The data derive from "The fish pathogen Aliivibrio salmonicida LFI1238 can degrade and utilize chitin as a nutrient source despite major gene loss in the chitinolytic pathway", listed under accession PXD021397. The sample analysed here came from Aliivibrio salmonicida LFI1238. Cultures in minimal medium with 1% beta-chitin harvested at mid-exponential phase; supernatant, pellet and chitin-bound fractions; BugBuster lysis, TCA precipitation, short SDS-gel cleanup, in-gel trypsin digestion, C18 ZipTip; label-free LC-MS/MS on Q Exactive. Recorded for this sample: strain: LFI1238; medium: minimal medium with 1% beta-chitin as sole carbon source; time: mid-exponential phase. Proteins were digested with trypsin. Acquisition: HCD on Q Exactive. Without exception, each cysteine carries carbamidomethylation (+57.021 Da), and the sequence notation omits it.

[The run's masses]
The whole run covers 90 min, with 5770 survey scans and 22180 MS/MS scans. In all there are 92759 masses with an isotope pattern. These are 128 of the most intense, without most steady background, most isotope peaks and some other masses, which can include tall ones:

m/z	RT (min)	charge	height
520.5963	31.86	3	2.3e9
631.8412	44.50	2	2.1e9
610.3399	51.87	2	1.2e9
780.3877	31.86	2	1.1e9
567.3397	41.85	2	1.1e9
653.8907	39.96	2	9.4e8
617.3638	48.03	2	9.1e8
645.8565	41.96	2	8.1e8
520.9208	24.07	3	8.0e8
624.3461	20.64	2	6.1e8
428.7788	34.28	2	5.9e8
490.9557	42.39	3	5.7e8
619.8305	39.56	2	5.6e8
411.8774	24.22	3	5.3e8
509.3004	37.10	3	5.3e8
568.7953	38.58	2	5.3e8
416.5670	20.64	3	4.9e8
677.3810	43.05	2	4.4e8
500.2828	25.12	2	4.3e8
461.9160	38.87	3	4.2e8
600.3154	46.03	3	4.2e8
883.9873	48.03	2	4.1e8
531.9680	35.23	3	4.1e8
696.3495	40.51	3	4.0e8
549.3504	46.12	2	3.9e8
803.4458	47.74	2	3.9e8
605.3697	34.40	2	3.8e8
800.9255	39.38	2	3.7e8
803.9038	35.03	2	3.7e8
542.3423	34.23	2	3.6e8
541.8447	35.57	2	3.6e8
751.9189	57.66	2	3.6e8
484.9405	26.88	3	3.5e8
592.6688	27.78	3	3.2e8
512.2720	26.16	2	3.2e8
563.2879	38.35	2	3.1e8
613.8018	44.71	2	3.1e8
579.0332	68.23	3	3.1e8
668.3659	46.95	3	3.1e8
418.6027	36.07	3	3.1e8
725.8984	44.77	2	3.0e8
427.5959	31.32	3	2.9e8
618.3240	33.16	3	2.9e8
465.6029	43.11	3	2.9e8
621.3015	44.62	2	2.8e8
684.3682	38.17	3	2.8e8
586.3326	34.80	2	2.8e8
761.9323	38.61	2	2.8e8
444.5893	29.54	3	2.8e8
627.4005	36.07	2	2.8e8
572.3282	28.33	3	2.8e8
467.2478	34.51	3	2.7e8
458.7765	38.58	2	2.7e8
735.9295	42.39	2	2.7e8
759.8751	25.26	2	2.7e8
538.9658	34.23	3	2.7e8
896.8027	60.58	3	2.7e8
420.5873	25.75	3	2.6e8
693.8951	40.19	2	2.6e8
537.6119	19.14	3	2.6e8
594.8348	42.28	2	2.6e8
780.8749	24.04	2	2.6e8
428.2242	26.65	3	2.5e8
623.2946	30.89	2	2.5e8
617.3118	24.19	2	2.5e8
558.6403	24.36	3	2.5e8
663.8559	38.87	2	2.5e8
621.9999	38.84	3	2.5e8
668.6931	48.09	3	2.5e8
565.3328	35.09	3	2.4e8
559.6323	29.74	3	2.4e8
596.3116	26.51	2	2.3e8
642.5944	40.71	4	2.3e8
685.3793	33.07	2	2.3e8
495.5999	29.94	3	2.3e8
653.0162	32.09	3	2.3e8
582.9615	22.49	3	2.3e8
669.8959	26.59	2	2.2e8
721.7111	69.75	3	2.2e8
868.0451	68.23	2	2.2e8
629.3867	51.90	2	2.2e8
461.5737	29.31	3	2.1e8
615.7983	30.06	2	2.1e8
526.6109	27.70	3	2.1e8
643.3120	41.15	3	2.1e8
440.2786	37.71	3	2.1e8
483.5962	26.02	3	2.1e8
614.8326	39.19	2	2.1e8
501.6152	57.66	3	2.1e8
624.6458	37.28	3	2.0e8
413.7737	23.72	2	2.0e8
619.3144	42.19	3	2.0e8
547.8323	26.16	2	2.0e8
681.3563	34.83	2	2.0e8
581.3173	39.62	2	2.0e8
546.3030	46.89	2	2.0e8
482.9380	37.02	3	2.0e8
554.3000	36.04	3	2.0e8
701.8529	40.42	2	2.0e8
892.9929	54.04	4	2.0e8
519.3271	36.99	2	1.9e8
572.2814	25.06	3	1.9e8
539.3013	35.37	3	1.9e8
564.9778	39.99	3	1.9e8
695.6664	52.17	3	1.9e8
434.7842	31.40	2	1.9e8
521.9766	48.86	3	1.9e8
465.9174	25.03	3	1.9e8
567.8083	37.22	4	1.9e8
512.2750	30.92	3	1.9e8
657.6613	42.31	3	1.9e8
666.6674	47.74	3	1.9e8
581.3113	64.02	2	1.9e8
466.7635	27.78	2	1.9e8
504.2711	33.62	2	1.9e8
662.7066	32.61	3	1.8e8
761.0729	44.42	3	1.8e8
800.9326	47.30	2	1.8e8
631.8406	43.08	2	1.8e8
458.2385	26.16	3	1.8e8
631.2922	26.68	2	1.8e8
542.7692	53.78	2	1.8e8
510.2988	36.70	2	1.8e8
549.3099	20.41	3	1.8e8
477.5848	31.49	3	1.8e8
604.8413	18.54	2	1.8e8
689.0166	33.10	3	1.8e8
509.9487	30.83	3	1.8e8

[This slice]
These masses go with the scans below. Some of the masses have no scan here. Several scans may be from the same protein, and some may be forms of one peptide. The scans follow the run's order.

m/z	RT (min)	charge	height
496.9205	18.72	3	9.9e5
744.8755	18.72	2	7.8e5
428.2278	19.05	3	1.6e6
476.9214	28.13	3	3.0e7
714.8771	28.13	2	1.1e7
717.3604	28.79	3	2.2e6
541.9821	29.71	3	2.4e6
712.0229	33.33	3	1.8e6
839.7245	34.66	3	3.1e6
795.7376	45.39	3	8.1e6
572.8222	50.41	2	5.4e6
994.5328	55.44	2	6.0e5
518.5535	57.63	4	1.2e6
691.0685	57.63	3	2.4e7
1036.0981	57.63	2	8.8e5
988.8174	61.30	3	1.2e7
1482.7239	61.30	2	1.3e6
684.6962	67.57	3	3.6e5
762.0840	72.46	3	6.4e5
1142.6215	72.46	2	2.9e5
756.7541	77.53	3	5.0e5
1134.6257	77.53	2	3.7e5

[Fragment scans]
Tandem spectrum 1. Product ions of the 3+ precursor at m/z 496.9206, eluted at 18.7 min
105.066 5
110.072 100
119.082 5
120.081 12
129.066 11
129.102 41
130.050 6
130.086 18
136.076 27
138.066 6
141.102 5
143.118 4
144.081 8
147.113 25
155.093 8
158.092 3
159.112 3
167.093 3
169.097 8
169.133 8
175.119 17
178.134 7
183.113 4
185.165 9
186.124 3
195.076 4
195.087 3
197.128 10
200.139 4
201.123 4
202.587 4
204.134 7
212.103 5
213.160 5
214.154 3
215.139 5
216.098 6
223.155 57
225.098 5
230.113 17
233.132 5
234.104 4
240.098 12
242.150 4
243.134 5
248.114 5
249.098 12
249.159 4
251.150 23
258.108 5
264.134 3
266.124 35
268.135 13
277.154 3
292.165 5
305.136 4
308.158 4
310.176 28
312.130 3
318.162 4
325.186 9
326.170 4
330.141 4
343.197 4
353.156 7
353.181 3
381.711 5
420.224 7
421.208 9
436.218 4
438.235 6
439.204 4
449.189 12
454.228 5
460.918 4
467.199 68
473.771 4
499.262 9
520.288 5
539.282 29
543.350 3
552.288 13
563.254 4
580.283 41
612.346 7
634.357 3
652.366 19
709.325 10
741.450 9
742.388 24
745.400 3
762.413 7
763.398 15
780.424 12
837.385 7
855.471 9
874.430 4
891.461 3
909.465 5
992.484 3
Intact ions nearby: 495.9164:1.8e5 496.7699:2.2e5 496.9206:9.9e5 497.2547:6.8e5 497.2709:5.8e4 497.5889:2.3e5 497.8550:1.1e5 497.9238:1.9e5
Top hit: HQSNIEQLTQYK (confident)
Protein: Outer-membrane lipoprotein LolB (lolB, B6EHH3)
Matched peaks: 110.072 imm(H), 129.102 y1-H2O, 130.086 y1-NH3, 136.076 imm(Y), 147.113 y1, 197.128 internal-LT-H2O, 212.103 internal-TQ-H2O, 214.154 internal-QL-CO, 215.139 internal-LT, 216.098 internal-QS, 225.098 b4-H2O++, 230.113 internal-TQ, 234.104 b4++, 240.098 internal-EQ-H2O, 242.150 internal-QL, 243.134 internal-IE, 248.114 b2-H2O, 249.098 b2-NH3, 258.108 internal-EQ, 266.124 b2, 292.165 y2-H2O, 310.176 y2, 312.130 internal-QSN-H2O, 325.186 internal-QLT-H2O, 330.141 internal-QSN, 343.197 internal-QLT, 353.156 b3, 381.711 y6-H2O++, 420.224 y3-H2O, 421.208 y3-NH3, 438.235 y3, 439.204 a4, 449.189 b4-H2O, 467.199 b4, 539.282 y4, 552.288 a5, 563.254 b5-NH3, 580.283 b5, 634.357 y5-H2O, 652.366 y5, 709.325 b6, 762.413 y6-H2O, 763.398 y6-NH3, 780.424 y6, 837.385 b7, 891.461 y7-H2O, 909.465 y7

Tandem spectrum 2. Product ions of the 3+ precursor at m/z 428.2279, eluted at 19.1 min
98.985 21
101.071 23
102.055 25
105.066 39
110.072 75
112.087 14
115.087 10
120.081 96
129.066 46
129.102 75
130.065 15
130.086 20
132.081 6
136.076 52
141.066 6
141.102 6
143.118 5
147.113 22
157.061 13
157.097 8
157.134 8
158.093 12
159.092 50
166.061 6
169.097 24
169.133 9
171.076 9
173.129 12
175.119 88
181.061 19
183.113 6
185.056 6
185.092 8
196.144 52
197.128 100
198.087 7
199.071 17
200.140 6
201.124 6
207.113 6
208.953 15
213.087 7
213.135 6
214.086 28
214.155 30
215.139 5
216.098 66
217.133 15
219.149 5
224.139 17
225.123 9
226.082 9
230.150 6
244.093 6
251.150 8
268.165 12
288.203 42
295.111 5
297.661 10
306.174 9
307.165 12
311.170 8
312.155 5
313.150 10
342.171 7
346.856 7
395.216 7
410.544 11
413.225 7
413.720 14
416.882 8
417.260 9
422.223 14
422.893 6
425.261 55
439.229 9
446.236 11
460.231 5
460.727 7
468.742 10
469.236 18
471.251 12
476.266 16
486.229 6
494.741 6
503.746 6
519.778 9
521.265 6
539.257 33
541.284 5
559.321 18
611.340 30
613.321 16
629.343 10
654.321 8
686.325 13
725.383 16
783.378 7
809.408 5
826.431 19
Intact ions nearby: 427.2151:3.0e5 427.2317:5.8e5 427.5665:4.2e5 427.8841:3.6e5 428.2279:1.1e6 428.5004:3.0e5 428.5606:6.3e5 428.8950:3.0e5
Top hit: QISQTNWHLR (confident)
Protein: Outer-membrane lipoprotein LolB (lolB, B6EHH3)
Matched peaks: 101.071 a1, 110.072 imm(H), 112.087 imm(R-NH3), 158.093 y1-NH3, 159.092 imm(W), 175.119 y1, 213.135 y3++, 214.155 a2, 224.139 b2-H2O, 225.123 b2-NH3, 288.203 y2, 297.661 y4-NH3++, 306.174 y4++, 311.170 b3-H2O, 312.155 b3-NH3, 413.720 y6++, 422.223 precursor-H2O+++, 425.261 y3, 439.229 b4-H2O, 468.742 y7-H2O++, 469.236 y7-NH3++, 521.265 y8++, 611.340 y4, 654.321 b6-H2O, 725.383 y5, 809.408 y6-NH3, 826.431 y6

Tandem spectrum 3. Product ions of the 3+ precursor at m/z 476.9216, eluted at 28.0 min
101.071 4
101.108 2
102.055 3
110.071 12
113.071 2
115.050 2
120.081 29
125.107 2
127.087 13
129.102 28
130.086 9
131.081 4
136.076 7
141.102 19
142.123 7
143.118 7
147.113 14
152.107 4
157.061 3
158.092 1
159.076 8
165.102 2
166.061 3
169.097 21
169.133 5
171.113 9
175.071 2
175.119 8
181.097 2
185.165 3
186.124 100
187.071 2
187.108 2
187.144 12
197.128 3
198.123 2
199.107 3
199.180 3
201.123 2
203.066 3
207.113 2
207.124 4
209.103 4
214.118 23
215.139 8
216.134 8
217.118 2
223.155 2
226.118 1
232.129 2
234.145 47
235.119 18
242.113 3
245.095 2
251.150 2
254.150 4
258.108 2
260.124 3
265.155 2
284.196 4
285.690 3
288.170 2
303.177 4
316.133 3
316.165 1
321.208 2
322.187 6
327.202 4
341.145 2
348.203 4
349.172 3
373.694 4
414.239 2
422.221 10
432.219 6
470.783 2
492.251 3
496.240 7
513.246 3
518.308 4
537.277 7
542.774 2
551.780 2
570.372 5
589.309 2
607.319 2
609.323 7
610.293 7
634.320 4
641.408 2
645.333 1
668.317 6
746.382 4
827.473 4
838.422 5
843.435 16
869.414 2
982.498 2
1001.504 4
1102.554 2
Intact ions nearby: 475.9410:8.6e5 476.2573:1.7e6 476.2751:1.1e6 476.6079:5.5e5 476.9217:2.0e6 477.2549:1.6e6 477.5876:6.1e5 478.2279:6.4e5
Top hit: NVLTGTPHIFDSK (confident)
Protein: Membrane protein (VSAL_I0755, B6EH13)
Matched peaks: 101.108 imm(K), 110.071 imm(H), 120.081 imm(F), 129.102 y1-H2O, 130.086 y1-NH3, 131.081 internal-TG-CO, 147.113 y1, 159.076 internal-TG, 175.071 internal-DS-CO, 181.097 internal-TP-H2O, 186.124 a2, 187.144 internal-LT-CO, 197.128 internal-LT-H2O, 199.107 internal-TP, 203.066 internal-DS, 207.124 internal-PH-CO, 214.118 b2, 215.139 internal-LT, 216.134 y2-H2O, 217.118 y2-NH3, 223.155 internal-HI-CO, 234.145 y2, 235.119 internal-PH, 242.113 internal-TGT-H2O, 251.150 internal-HI, 260.124 internal-TGT, 327.202 b3, 348.203 internal-PHI, 349.172 y3, 373.694 y6++, 422.221 y7++, 492.251 y9-H2O++, 496.240 y4, 513.246 internal-HIFD, 542.774 y10-H2O++, 551.780 y10++, 589.309 b11-H2O++, 609.323 y5, 610.293 internal-PHIFD, 746.382 y6, 843.435 y7, 1001.504 y9, 1102.554 y10
Probable second peptide in the scan: IGLMGYAAR/2 at m/z 476.26, with 171.113 b2, 175.119 y1, 284.196 b3, 537.277 y5, 668.317 y6, 838.422 y8

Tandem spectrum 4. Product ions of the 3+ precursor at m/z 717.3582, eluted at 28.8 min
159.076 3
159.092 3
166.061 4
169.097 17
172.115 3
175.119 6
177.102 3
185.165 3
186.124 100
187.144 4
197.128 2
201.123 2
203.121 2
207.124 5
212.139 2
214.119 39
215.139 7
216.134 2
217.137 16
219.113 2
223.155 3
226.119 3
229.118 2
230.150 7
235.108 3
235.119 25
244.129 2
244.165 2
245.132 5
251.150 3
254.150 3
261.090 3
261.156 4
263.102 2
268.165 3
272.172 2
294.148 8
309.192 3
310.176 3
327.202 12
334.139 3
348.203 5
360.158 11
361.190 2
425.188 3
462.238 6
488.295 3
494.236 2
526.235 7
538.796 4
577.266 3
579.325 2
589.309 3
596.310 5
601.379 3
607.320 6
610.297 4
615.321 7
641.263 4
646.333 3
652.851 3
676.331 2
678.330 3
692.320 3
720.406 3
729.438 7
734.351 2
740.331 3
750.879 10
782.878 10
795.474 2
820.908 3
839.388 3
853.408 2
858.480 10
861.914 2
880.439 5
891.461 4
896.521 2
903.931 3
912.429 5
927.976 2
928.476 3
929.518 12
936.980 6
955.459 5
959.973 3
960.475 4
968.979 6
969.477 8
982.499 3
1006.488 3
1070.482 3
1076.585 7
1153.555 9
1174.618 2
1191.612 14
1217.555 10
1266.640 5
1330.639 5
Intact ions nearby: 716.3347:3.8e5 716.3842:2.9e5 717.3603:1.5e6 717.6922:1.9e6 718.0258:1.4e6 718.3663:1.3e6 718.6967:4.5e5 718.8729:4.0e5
Relative to scan 3, this peptide measures about 721.31 Da heavier. Shared peaks include that scan's b2 and b3. Shifted by that mass, divided by the ion's charge: that scan's y2 to 955.459 (y8 here), y3 to 1070.482 (y9 here), y4 to 1217.555 (y10 here), y5 to 1330.639 (y11 here), y6++ to 734.351 (y12++ here).
Top hit: NVLTGTPHIFDSKVDTMM(+15.99)K (fairly confident) / NVLTGTPHIFDSKVDTM(+15.99)MK (doubtful)
The site of the modification is ambiguous.
Protein: Membrane protein (VSAL_I0755, B6EH13)
Matched peaks (best match): 159.076 internal-TG, 186.124 a2, 187.144 internal-LT-CO, 197.128 internal-LT-H2O, 207.124 internal-PH-CO, 214.119 b2, 215.139 internal-LT, 216.134 internal-SK, 223.155 internal-HI-CO, 230.150 y2-CH4SO, 235.108 internal-FD-CO, 235.119 internal-PH, 251.150 internal-HI, 263.102 internal-FD, 294.148 y2, 309.192 b3-H2O, 310.176 b3-NH3, 327.202 b3, 348.203 internal-PHI, 361.190 y3-CH4SO, 425.188 y3, 462.238 y4-CH4SO, 526.235 y4, 577.266 y5-CH4SO, 589.309 b11-H2O++, 610.297 internal-PHIFD, 641.263 y5, 676.331 y6-CH4SO, 734.351 y12++, 740.331 y6, 750.879 y13-CH4SO++, 782.878 y13++, 861.914 y15++, 880.439 y16-CH4SO++, 891.461 y8-CH4SO, 903.931 y16-NH3++, 912.429 y16++, 936.980 y17-CH4SO++, 955.459 y8, 959.973 y17-H2O++, 960.475 y17-H2O++ 13C, 968.979 y17++, 969.477 y17++ 13C, 1006.488 y9-CH4SO, 1070.482 y9, 1153.555 y10-CH4SO, 1217.555 y10, 1266.640 y11-CH4SO, 1330.639 y11

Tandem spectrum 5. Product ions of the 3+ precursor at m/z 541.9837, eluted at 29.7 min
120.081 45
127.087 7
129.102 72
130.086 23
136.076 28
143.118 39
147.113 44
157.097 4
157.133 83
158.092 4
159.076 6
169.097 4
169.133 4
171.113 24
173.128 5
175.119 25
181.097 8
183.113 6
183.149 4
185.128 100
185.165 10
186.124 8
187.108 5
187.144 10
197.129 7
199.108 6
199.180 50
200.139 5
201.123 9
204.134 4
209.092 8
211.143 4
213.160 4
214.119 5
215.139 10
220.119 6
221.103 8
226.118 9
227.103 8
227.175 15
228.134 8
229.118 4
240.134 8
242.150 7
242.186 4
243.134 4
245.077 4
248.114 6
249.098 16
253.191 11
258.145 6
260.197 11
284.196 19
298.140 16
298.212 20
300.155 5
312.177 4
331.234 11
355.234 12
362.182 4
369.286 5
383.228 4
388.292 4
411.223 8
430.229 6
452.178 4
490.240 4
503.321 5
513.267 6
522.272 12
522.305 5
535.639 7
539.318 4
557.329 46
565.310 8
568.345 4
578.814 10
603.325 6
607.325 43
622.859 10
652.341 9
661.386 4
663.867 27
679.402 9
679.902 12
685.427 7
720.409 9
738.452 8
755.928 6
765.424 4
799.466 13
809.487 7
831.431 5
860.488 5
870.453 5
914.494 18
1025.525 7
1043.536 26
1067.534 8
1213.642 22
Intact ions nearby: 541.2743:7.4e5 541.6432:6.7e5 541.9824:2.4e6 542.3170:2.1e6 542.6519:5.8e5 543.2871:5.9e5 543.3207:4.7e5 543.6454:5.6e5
Top hit: IAIIGIEDNKPEAIK (confident)
Protein: Ion-translocating oxidoreductase complex subunit C (rnfC, B6EGH5)
Matched peaks: 129.102 y1-H2O, 130.086 y1-NH3, 143.118 internal-IG-CO, 147.113 y1, 157.133 a2, 171.113 internal-IG, 185.128 b2, 199.108 internal-PE-CO, 199.180 internal-II-CO, 209.092 internal-PE-H2O, 215.139 internal-IE-CO, 227.103 internal-PE, 227.175 internal-II, 242.186 y2-H2O, 243.134 internal-IE, 245.077 internal-ED, 260.197 y2, 284.196 internal-IIG, 298.140 internal-PEA, 298.212 b3, 300.155 internal-GIE, 331.234 y3, 355.234 internal-AIIG, 411.223 internal-PEAI, 513.267 y9-H2O++, 522.272 y9++, 539.318 y5-H2O, 557.329 y5, 578.814 y10++, 607.325 y11++, 663.867 y12++, 685.427 y6, 720.409 y13++, 755.928 y14++, 799.466 y7, 914.494 y8, 1025.525 y9-H2O, 1043.536 y9, 1213.642 y11

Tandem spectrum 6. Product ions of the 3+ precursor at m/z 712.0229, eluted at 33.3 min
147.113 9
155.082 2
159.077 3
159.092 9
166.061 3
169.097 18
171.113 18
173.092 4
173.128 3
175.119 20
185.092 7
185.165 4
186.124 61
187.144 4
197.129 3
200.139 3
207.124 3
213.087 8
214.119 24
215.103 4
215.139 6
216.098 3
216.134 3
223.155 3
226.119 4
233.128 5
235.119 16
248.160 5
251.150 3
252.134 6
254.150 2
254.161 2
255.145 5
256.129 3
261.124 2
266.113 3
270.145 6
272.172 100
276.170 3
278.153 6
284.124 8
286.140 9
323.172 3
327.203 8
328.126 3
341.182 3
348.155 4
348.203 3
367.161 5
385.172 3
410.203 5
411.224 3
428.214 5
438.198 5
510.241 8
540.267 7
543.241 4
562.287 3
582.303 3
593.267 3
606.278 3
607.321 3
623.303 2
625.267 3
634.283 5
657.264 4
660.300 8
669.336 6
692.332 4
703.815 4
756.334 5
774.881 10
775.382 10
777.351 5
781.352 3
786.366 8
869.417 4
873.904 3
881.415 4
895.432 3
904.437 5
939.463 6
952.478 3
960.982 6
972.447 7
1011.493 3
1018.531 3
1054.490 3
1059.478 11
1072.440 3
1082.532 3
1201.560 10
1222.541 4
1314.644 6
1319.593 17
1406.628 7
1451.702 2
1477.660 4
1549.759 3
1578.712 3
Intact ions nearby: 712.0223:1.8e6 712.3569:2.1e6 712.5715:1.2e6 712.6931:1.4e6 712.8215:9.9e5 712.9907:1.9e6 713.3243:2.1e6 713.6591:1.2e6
Against scan 4, the neutral mass is about 16.01 Da lighter. Recurring here: scan 4's b2 and b3. Shifted by that mass: that scan's y4 to 510.241, y5 to 625.267, y8 to 939.463, y9 to 1054.490, y10 to 1201.560.
Top hit: NVLTGTPHIFDSKVDTMMK (fairly confident)
Protein: Membrane protein (VSAL_I0755, B6EH13)
Matched peaks: 147.113 y1, 186.124 a2, 214.119 b2, 256.129 internal-GTP, 261.124 y2-NH3, 278.153 y2, 327.203 b3, 348.203 internal-PHI, 411.224 b4-NH3, 510.241 y4, 625.267 y5, 774.881 y13++, 775.382 y13++ 13C, 895.432 y16-H2O++, 904.437 y16++, 939.463 y8, 960.982 y17++, 1054.490 y9, 1201.560 y10, 1314.644 y11, 1451.702 y12
Probable second peptide in the scan: GSM(+15.99)DHLVIAAAFKGEGFDPR/3 at m/z 712.02, with 175.119 y1, 272.172 y2, 657.264 b6, 756.334 b7, 777.351 y7, 869.417 b8, 1011.493 b10, 1082.532 b11

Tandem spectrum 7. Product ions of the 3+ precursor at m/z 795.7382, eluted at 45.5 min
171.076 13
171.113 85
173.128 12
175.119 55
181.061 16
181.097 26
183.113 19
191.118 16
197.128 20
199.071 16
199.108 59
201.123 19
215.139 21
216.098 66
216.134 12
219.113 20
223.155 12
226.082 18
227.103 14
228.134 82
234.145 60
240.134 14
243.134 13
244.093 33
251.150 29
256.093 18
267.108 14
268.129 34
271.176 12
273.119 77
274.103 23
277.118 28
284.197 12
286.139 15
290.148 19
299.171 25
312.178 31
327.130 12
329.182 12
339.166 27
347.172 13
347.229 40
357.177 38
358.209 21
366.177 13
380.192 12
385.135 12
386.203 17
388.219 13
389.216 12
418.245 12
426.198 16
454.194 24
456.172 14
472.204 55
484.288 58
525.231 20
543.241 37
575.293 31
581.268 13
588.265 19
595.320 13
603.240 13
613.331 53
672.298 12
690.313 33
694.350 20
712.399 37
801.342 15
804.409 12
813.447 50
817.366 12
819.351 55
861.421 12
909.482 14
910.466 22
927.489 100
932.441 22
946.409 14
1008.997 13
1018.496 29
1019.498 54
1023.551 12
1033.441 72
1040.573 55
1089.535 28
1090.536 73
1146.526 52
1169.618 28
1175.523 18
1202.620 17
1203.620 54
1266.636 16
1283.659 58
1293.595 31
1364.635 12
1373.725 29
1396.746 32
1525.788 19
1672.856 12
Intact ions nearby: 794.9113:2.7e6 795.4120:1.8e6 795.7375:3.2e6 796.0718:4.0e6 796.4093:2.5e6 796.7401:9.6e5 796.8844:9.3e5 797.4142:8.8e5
Top hit: GLPTSADAFELNELNTVEHLSK (confident)
Protein: Outer-membrane lipoprotein LolB (lolB, B6EHH3)
Matched peaks: 171.113 b2, 216.134 y2-H2O, 234.145 y2, 256.093 internal-SAD-H2O, 268.129 internal-PTS-H2O, 274.103 internal-SAD, 286.139 internal-PTS, 329.182 internal-LNT, 339.166 internal-ELN-H2O, 347.229 y3, 357.177 internal-ELN, 366.177 internal-VEH, 380.192 internal-EHL, 472.204 internal-PTSAD, 484.288 y4, 543.241 internal-PTSADA, 595.320 y5-H2O, 613.331 y5, 712.399 y6, 813.447 y7, 909.482 y8-H2O, 910.466 y8-NH3, 927.489 y8, 1008.997 y18++, 1023.551 y9-NH3, 1040.573 y9, 1169.618 y10, 1266.636 y11-NH3, 1283.659 y11, 1396.746 y12, 1525.788 y13, 1672.856 y14

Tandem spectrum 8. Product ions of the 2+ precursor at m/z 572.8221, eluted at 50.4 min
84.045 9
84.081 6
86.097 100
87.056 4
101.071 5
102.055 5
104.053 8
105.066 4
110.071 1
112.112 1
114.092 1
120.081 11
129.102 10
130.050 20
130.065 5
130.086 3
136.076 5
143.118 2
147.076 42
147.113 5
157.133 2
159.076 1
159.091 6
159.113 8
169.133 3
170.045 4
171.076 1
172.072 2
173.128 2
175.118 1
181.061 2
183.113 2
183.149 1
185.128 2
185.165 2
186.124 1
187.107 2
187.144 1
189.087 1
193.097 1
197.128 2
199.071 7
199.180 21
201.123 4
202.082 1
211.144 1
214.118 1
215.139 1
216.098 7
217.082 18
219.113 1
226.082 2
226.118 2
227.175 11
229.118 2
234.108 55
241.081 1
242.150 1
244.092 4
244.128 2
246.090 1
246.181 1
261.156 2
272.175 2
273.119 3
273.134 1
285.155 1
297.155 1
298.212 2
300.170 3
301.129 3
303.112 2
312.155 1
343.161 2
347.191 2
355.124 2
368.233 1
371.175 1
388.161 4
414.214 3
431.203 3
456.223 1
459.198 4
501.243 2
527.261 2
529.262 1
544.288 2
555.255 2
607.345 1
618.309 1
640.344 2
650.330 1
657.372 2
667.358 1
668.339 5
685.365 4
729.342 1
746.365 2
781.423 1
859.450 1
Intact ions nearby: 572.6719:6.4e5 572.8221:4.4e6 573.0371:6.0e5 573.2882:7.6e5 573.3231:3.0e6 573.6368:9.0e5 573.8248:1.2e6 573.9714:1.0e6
Top hit: IIASNWIISQ (confident)
Protein: Outer-membrane lipoprotein LolB (lolB, B6EHH3)
Matched peaks: 84.045 imm(Q-NH3), 86.097 imm(L/I), 87.056 imm(N), 101.071 imm(Q), 130.050 y1-NH3, 147.076 y1, 157.133 internal-IA-CO, 159.076 internal-AS, 159.091 imm(W), 173.128 internal-IS-CO, 183.113 internal-IS-H2O, 185.128 internal-IA, 199.180 a2, 201.123 internal-IS, 202.082 internal-SN, 216.098 y2-H2O, 217.082 y2-NH3, 227.175 b2, 234.108 y2, 272.175 internal-WI-CO, 273.119 internal-ASN, 273.134 internal-NW-CO, 298.212 b3, 300.170 internal-WI, 301.129 internal-NW, 347.191 y3, 388.161 internal-SNW, 414.214 internal-NWI, 459.198 internal-ASNW, 501.243 internal-SNWI, 657.372 a6, 667.358 b6-H2O, 668.339 b6-NH3, 685.365 b6, 781.423 b7-NH3
Probable second peptide in the scan: SVENVFALIQENEVK/3 at m/z 573.64, with 147.113 y1, 187.107 b2, 246.181 y2, 529.262 b5, 618.309 y5, 746.365 y6, 859.450 y7

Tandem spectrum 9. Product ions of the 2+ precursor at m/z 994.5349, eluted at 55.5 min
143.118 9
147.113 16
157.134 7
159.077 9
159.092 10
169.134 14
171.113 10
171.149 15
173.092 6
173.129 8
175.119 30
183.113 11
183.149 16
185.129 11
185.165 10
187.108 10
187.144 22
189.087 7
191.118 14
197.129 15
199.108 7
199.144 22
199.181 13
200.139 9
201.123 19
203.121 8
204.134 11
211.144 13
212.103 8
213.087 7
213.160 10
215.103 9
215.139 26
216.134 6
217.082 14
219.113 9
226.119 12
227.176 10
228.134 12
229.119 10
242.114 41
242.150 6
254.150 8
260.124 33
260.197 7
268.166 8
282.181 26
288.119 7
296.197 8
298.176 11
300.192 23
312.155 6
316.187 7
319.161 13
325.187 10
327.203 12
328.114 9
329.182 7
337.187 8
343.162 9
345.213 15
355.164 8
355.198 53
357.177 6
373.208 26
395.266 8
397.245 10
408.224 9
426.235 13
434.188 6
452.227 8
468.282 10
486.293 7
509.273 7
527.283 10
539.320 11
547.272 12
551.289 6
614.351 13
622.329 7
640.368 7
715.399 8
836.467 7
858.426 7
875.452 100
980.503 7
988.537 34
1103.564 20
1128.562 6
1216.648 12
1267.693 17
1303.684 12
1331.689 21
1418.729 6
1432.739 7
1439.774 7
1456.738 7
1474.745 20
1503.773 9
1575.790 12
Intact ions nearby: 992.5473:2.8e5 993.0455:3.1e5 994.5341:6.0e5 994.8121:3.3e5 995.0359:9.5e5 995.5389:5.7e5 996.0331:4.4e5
Top hit: VVTLTGNSLDIPGNFWVR (confident)
Protein: Ion-translocating oxidoreductase complex subunit C (rnfC, B6EGH5)
Matched peaks: 159.092 imm(W), 171.149 a2, 175.119 y1, 199.144 b2, 268.166 internal-IPG, 282.181 b3-H2O, 298.176 internal-TLT-H2O, 300.192 b3, 316.187 internal-TLT, 373.208 internal-TLTG, 395.266 b4-H2O, 858.426 y7-NH3, 875.452 y7, 988.537 y8, 1103.564 y9, 1216.648 y10, 1267.693 b13, 1303.684 y11, 1456.738 y13-H2O, 1474.745 y13, 1575.790 y14

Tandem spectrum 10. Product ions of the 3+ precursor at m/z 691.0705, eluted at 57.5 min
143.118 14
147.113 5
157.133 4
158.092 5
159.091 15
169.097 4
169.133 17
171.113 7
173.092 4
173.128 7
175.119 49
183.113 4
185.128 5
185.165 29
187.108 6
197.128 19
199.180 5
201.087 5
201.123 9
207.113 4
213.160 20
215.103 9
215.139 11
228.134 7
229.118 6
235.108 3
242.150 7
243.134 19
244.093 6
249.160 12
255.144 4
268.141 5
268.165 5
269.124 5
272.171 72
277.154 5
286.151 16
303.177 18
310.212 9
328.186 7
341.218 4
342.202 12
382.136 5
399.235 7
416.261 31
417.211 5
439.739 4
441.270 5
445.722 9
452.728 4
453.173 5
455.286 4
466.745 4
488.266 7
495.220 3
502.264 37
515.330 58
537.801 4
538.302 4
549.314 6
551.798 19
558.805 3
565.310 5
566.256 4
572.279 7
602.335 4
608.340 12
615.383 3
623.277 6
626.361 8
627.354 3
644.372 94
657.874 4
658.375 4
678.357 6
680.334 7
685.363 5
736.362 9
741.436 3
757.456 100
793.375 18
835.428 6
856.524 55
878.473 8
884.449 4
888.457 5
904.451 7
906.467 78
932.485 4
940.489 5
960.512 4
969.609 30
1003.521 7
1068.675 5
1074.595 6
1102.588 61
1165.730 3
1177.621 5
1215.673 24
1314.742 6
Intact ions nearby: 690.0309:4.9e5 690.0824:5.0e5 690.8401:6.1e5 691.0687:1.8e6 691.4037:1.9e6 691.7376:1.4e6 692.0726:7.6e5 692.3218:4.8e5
Top hit: AVGLAHEDLPVLVLEVIQR (confident)
Protein: UPF0250 protein VSAL_I0981 (VSAL_I0981, B6EIF5)
Matched peaks: 143.118 a2, 157.133 internal-LA-CO, 158.092 y1-NH3, 169.133 internal-PV-CO, 171.113 b2, 175.119 y1, 185.128 internal-LA, 185.165 internal-VL-CO, 197.128 internal-PV, 201.123 internal-DL-CO, 213.160 internal-VL, 215.139 internal-LE-CO, 228.134 b3, 229.118 internal-DL, 242.150 internal-IQ, 243.134 internal-LE, 286.151 y2-NH3, 303.177 y2, 310.212 internal-LPV, 341.218 b4, 342.202 internal-VLE, 382.136 internal-HED, 399.235 y3-NH3, 416.261 y3, 441.270 internal-VLEV, 453.173 internal-AHED, 455.286 internal-LVLE, 495.220 internal-HEDL, 502.264 b10++, 515.330 y4, 549.314 b6, 551.798 b11++, 608.340 b12++, 626.361 y5-H2O, 644.372 y5, 657.874 b13++, 658.375 b13++ 13C, 678.357 b7, 757.456 y6, 856.524 y7, 878.473 a9, 888.457 b9-H2O, 906.467 b9, 969.609 y8, 1003.521 b10, 1068.675 y9, 1074.595 a11, 1102.588 b11, 1165.730 y10, 1215.673 b12, 1314.742 b13

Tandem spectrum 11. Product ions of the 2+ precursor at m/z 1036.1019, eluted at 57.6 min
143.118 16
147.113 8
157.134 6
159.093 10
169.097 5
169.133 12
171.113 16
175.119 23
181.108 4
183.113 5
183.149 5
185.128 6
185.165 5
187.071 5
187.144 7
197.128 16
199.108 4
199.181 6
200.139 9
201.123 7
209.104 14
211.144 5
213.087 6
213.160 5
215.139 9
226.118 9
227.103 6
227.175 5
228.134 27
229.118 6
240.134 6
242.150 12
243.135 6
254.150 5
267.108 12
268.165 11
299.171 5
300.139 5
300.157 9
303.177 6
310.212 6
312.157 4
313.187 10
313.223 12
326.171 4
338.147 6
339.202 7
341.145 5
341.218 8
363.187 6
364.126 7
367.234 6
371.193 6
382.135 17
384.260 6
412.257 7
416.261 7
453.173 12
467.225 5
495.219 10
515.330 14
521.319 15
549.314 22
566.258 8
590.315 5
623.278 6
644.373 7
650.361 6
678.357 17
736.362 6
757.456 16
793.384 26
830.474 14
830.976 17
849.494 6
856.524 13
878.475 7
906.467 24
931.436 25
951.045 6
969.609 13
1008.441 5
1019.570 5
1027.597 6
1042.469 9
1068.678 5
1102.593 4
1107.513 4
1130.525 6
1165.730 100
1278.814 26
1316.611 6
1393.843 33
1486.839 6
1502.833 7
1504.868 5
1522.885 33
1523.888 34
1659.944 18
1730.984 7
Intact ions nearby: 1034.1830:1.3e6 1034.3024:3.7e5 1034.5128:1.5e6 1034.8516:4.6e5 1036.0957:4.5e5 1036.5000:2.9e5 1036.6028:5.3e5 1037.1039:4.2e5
Same neutral mass as scan 10, at another charge and at about the same time. Shared peaks include scan 10's y3, y4, y5, y6, y7, y8, y9 and y10.
Top hit: AVGLAHEDLPVLVLEVIQR (confident)
Protein: UPF0250 protein VSAL_I0981 (VSAL_I0981, B6EIF5)
Matched peaks: 143.118 a2, 157.134 internal-LA-CO, 169.133 internal-PV-CO, 171.113 b2, 175.119 y1, 181.108 internal-AH-CO, 183.149 internal-LP-CO, 185.128 internal-LA, 185.165 internal-VL-CO, 197.128 internal-PV, 200.139 a3, 201.123 internal-DL-CO, 209.104 internal-AH, 211.144 internal-LP, 213.160 internal-VL, 215.139 internal-LE-CO, 228.134 b3, 229.118 internal-DL, 242.150 internal-IQ, 243.135 internal-LE, 267.108 internal-HE, 303.177 y2, 310.212 internal-LPV, 313.223 a4, 326.171 internal-DLP, 338.147 internal-AHE, 341.218 b4, 364.126 internal-HED-H2O, 382.135 internal-HED, 384.260 a5, 412.257 b5, 416.261 y3, 453.173 internal-AHED, 495.219 internal-HEDL, 515.330 y4, 521.319 a6, 549.314 b6, 644.373 y5, 650.361 a7, 678.357 b7, 757.456 y6, 793.384 b8, 830.474 y14++, 830.976 y14++ 13C, 856.524 y7, 878.475 a9, 906.467 b9, 951.045 y17++, 969.609 y8, 1068.678 y9, 1102.593 b11, 1165.730 y10, 1278.814 y11, 1393.843 y12, 1504.868 y13-H2O, 1522.885 y13, 1523.888 y13 13C, 1659.944 y14, 1730.984 y15
Probable second peptide in the scan: VANKEGYDMVVDAATLLWAQPEDNLSEK/3 at m/z 1036.17, with 147.113 y1, 363.187 y3, 590.315 y5, 931.436 y8, 1008.441 b9, 1107.513 b10, 1130.525 y10, 1316.611 y11

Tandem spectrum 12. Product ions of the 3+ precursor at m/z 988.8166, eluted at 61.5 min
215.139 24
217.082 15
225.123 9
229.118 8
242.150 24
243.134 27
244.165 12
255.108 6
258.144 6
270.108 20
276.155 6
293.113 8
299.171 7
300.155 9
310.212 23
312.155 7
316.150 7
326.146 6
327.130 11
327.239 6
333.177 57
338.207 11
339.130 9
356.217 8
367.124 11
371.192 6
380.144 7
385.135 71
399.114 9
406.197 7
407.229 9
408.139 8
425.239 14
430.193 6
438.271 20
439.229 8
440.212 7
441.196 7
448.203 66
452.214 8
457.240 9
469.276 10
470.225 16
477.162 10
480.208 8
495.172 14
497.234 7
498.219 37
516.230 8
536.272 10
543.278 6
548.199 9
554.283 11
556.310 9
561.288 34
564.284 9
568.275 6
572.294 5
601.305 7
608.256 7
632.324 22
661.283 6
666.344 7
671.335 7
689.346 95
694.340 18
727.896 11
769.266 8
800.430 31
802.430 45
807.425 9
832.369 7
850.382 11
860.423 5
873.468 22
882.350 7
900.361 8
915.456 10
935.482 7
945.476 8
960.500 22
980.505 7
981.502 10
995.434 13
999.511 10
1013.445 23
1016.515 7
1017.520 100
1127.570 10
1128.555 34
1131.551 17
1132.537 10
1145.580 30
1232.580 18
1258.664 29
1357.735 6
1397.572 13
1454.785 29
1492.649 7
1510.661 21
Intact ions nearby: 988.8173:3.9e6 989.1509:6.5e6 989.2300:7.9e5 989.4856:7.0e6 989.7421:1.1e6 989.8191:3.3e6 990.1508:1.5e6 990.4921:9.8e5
Top hit: ELLSEYDYPGDDLPVIQGSALGALNGEK selected as M+1 (fairly confident)
Protein: Elongation factor Tu (tuf, B6ENS0)
Matched peaks: 215.139 a2, 225.123 b2-H2O, 242.150 internal-ALG, 243.134 b2, 258.144 y2-H2O, 270.108 internal-PGD, 276.155 y2, 299.171 internal-IQG, 310.212 internal-LPV, 316.150 y3-NH3, 333.177 y3, 338.207 b3-H2O, 356.217 b3, 380.144 internal-SEY, 385.135 internal-PGDD, 408.139 internal-EYD, 425.239 b4-H2O, 430.193 y4-NH3, 438.271 internal-PVIQ, 441.196 internal-DDLP, 495.172 internal-SEYD, 498.219 internal-PGDDL, 543.278 y5-NH3, 554.283 b5-H2O, 564.284 y12-NH3++, 572.294 b5, 671.335 y7-NH3, 832.369 b7-H2O, 850.382 b7, 945.476 y27+++, 995.434 b8-H2O, 999.511 y11-NH3, 1013.445 b8, 1127.570 y12-NH3, 1397.572 b12, 1492.649 b13-H2O, 1510.661 b13

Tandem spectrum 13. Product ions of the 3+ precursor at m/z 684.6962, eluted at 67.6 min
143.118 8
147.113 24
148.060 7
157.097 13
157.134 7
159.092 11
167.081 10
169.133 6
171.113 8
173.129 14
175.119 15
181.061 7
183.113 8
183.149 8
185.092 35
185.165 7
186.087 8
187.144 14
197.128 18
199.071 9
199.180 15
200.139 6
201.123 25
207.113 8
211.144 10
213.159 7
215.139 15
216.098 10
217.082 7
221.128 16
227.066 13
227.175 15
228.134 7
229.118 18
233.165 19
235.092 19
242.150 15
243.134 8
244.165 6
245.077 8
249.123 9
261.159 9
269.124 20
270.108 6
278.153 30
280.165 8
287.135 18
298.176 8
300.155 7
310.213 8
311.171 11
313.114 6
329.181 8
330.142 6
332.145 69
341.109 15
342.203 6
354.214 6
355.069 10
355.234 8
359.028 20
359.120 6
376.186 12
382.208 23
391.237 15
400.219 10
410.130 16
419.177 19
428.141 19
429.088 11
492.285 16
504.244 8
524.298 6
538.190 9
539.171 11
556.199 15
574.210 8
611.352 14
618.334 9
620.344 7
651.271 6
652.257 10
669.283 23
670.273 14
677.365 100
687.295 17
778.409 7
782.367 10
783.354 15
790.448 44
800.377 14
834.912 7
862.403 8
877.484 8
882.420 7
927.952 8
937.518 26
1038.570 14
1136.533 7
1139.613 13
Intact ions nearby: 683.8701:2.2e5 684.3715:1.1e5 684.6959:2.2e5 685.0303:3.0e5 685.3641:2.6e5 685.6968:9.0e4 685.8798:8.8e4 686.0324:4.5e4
Top hit: EDNSQLLLTTFLGQTIMK (confident)
Protein: Outer-membrane lipoprotein LolB (lolB, B6EHH3)
Matched peaks: 147.113 y1, 217.082 a2, 227.066 b2-H2O, 245.077 b2, 269.124 internal-GQT-H2O, 278.153 y2, 287.135 internal-GQT, 311.171 internal-SQL-H2O, 329.181 internal-SQL, 330.142 internal-NSQ, 341.109 b3-H2O, 355.234 internal-QLL, 359.120 b3, 391.237 y3, 400.219 internal-LGQT, 428.141 b4-H2O, 492.285 y4, 556.199 b5-H2O, 574.210 b5, 618.334 y11-NH3++, 620.344 y5, 669.283 b6-H2O, 670.273 b6-NH3, 677.365 y6, 687.295 b6, 782.367 b7-H2O, 783.354 b7-NH3, 790.448 y7, 800.377 b7, 937.518 y8, 1038.570 y9, 1139.613 y10

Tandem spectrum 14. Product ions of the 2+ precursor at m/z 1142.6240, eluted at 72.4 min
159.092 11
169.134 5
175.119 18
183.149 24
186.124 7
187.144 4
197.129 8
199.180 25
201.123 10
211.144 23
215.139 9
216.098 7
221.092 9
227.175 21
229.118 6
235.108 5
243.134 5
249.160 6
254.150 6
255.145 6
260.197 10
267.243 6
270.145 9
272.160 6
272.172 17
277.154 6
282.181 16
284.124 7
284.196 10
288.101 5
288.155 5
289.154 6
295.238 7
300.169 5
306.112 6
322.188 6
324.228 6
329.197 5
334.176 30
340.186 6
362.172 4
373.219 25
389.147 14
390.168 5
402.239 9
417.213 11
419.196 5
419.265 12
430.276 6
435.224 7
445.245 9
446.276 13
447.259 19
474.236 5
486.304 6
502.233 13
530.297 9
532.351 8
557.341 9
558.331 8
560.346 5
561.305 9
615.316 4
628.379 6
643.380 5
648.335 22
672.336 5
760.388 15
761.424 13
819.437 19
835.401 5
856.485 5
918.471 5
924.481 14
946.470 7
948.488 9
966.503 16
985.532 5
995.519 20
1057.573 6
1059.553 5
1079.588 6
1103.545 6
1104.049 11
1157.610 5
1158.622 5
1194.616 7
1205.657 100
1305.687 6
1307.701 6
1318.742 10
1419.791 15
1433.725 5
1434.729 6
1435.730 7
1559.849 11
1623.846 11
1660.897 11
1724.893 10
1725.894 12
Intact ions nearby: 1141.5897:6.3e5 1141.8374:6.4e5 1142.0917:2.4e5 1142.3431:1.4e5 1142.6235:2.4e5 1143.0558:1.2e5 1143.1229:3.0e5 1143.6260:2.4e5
Top hit: LLYGLTGM(+15.99)TIPIAYLSDWLK (confident)
Protein: Outer-membrane lipoprotein LolB (lolB, B6EHH3)
Matched peaks: 159.092 imm(W), 199.180 a2, 227.175 b2, 254.150 internal-GLT-H2O, 260.197 y2, 272.160 internal-GLT, 282.181 internal-PIA, 288.101 internal-TGM(+15.99)-H2O, 306.112 internal-TGM(+15.99), 324.228 internal-IPI, 334.176 internal-LYG, 362.172 internal-M(+15.99)TI, 389.147 internal-SDW, 419.196 internal-LTGM(+15.99), 419.265 a4, 435.224 internal-YGLT, 445.245 internal-PIAY, 446.276 y3, 447.259 b4, 502.233 internal-LSDW, 532.351 a5, 558.331 internal-PIAYL, 560.346 b5, 561.305 y4, 643.380 b6-H2O, 648.335 y5, 761.424 y6, 924.481 y7, 948.488 b9-H2O, 966.503 b9, 995.519 y8, 1079.588 b10, 1158.622 b11-H2O, 1205.657 y10, 1318.742 y11, 1419.791 y12, 1559.849 y14-CH4SO, 1623.846 y14, 1660.897 y15-CH4SO, 1724.893 y15, 1725.894 y15 13C

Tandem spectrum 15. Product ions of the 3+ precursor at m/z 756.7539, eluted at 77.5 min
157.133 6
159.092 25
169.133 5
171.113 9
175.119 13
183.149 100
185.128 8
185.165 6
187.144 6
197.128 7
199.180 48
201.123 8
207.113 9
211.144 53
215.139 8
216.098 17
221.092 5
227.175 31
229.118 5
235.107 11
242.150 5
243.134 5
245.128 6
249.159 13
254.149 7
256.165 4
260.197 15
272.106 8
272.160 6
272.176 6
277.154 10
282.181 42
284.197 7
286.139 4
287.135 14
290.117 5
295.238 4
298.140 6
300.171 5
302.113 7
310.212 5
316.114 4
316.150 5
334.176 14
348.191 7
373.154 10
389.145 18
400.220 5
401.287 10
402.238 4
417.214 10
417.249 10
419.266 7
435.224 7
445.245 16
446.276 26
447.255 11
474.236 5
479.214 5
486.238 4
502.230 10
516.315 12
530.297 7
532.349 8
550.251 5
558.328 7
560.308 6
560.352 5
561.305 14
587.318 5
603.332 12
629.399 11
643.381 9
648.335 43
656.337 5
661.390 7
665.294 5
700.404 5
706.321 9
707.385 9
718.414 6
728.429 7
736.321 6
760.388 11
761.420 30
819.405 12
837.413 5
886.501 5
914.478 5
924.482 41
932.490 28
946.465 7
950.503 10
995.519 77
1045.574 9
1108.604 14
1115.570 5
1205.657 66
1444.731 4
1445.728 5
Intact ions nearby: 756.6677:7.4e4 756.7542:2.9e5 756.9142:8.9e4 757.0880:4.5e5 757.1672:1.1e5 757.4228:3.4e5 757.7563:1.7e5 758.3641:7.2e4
Relative to scan 14, the neutral mass is about 15.99 Da lighter. The peaks in common include that scan's y2, y3, y4, y5, y6, y7, y8 and y10. Shifted by that mass: scan 14's b9 to 950.503.
Top hit: LLYGLTGMTIPIAYLSDWLK (confident)
Protein: Outer-membrane lipoprotein LolB (lolB, B6EHH3)
Matched peaks: 157.133 internal-IA-CO, 159.092 imm(W), 171.113 internal-GL, 183.149 internal-IP-CO, 185.128 internal-IA, 187.144 internal-LT-CO, 197.128 internal-LT-H2O, 199.180 a2, 201.123 internal-LS, 207.113 internal-AY-CO, 211.144 internal-IP, 215.139 internal-LT, 221.092 internal-YG, 227.175 b2, 235.107 internal-AY, 249.159 internal-LY-CO, 254.149 internal-GLT-H2O, 260.197 y2, 272.106 internal-TGM-H2O, 272.160 internal-GLT, 272.176 internal-WL-CO, 277.154 internal-LY, 282.181 internal-PIA, 290.117 internal-TGM, 298.140 internal-LSD-H2O, 300.171 internal-WL, 302.113 internal-DW, 316.150 internal-LSD, 334.176 internal-LYG, 348.191 internal-IAY, 389.145 internal-SDW, 419.266 a4, 435.224 internal-YGLT, 445.245 internal-PIAY, 446.276 y3, 447.255 b4, 479.214 internal-YLSD, 502.230 internal-LSDW, 558.328 internal-PIAYL, 561.305 y4, 603.332 y10++, 643.381 b6-H2O, 648.335 y5, 661.390 b6, 700.404 b7-H2O, 718.414 b7, 761.420 y6, 924.482 y7, 932.490 b9-H2O, 950.503 b9, 995.519 y8, 1045.574 b10-H2O, 1108.604 y9, 1205.657 y10

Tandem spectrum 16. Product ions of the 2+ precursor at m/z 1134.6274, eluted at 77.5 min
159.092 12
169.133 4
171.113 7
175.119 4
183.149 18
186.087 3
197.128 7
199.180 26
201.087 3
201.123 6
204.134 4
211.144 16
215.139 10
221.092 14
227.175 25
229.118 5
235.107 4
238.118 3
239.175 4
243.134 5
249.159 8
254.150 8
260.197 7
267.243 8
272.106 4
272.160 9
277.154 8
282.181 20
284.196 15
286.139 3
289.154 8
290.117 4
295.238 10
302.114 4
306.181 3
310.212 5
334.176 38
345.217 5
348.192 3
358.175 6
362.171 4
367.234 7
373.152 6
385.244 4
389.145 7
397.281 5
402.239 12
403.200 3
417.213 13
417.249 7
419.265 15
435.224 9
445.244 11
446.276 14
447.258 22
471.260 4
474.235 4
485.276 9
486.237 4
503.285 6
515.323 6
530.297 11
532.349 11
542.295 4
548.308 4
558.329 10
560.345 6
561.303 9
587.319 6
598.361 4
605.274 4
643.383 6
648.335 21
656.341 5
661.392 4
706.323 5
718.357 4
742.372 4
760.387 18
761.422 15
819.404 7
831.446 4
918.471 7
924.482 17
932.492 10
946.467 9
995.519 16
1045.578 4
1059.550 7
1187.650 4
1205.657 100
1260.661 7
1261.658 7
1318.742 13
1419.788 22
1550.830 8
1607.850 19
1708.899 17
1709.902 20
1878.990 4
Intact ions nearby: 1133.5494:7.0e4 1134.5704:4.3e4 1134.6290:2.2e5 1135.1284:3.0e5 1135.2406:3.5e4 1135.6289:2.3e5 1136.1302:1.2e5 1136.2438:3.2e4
Same neutral mass as scan 15, in a different charge state and at about the same time. The peaks in common include that scan's y2, y3, y4, y5, y6, y7, y8 and y10.
Top hit: LLYGLTGMTIPIAYLSDWLK (confident)
Protein: Outer-membrane lipoprotein LolB (lolB, B6EHH3)
Matched peaks: 159.092 imm(W), 171.113 internal-GL, 183.149 internal-IP-CO, 197.128 internal-LT-H2O, 199.180 a2, 201.123 internal-LS, 211.144 internal-IP, 215.139 internal-LT, 221.092 internal-YG, 227.175 b2, 235.107 internal-AY, 249.159 internal-LY-CO, 254.150 internal-GLT-H2O, 260.197 y2, 272.106 internal-TGM-H2O, 272.160 internal-GLT, 277.154 internal-LY, 282.181 internal-PIA, 290.117 internal-TGM, 302.114 internal-DW, 334.176 internal-LYG, 348.192 internal-IAY, 389.145 internal-SDW, 403.200 internal-LTGM, 419.265 a4, 435.224 internal-YGLT, 445.244 internal-PIAY, 446.276 y3, 447.258 b4, 532.349 a5, 558.329 internal-PIAYL, 560.345 b5, 561.303 y4, 643.383 b6-H2O, 648.335 y5, 661.392 b6, 761.422 y6, 831.446 b8-H2O, 924.482 y7, 932.492 b9-H2O, 995.519 y8, 1045.578 b10-H2O, 1187.650 y10-H2O, 1205.657 y10, 1318.742 y11, 1419.788 y12, 1550.830 y13, 1607.850 y14, 1708.899 y15, 1709.902 y15 13C, 1878.990 y17

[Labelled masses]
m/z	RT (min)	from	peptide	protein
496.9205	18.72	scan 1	HQSNIEQLTQYK	lolB
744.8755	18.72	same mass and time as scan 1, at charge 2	HQSNIEQLTQYK	lolB
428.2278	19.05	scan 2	QISQTNWHLR	lolB
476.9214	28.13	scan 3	NVLTGTPHIFDSK	Membrane protein (B6EH13)
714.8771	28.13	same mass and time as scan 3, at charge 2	NVLTGTPHIFDSK	Membrane protein (B6EH13)
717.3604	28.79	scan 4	NVLTGTPHIFDSKVDTMM(+15.99)K (site uncertain)	Membrane protein (B6EH13)
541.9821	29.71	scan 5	IAIIGIEDNKPEAIK	rnfC
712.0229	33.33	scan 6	NVLTGTPHIFDSKVDTMMK	Membrane protein (B6EH13)
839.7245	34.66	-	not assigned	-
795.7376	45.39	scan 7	GLPTSADAFELNELNTVEHLSK	lolB
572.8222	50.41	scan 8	IIASNWIISQ	lolB
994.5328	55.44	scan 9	VVTLTGNSLDIPGNFWVR	rnfC
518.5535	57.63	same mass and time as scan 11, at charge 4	AVGLAHEDLPVLVLEVIQR	UPF0250 protein VSAL_I0981 (B6EIF5)
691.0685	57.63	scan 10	AVGLAHEDLPVLVLEVIQR	UPF0250 protein VSAL_I0981 (B6EIF5)
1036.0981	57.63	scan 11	AVGLAHEDLPVLVLEVIQR	UPF0250 protein VSAL_I0981 (B6EIF5)
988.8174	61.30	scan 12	ELLSEYDYPGDDLPVIQGSALGALNGEK selected as M+1	tuf
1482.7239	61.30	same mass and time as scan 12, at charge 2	ELLSEYDYPGDDLPVIQGSALGALNGEK selected as M+1	tuf
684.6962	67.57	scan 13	EDNSQLLLTTFLGQTIMK	lolB
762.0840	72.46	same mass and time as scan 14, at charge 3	LLYGLTGM(+15.99)TIPIAYLSDWLK	lolB
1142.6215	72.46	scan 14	LLYGLTGM(+15.99)TIPIAYLSDWLK	lolB
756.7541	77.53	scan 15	LLYGLTGMTIPIAYLSDWLK	lolB
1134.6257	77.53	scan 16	LLYGLTGMTIPIAYLSDWLK	lolB

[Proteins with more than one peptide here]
- Scans 1, 2, 7, 8, 13, 14, 15 and 16: 6 peptides of Outer-membrane lipoprotein LolB (lolB, B6EHH3). These scans cover residues 38-49, 73-90, 116-167 and 194-203 of its 203 residues.
- Scans 3, 4 and 6: 2 peptides of Membrane protein (VSAL_I0755, B6EH13). These scans cover residues 77-95 of its 178 residues.
- Scans 5 and 9: 2 peptides of Ion-translocating oxidoreductase complex subunit C (rnfC, B6EGH5). These scans cover residues 210-224 and 298-315 of its 716 residues.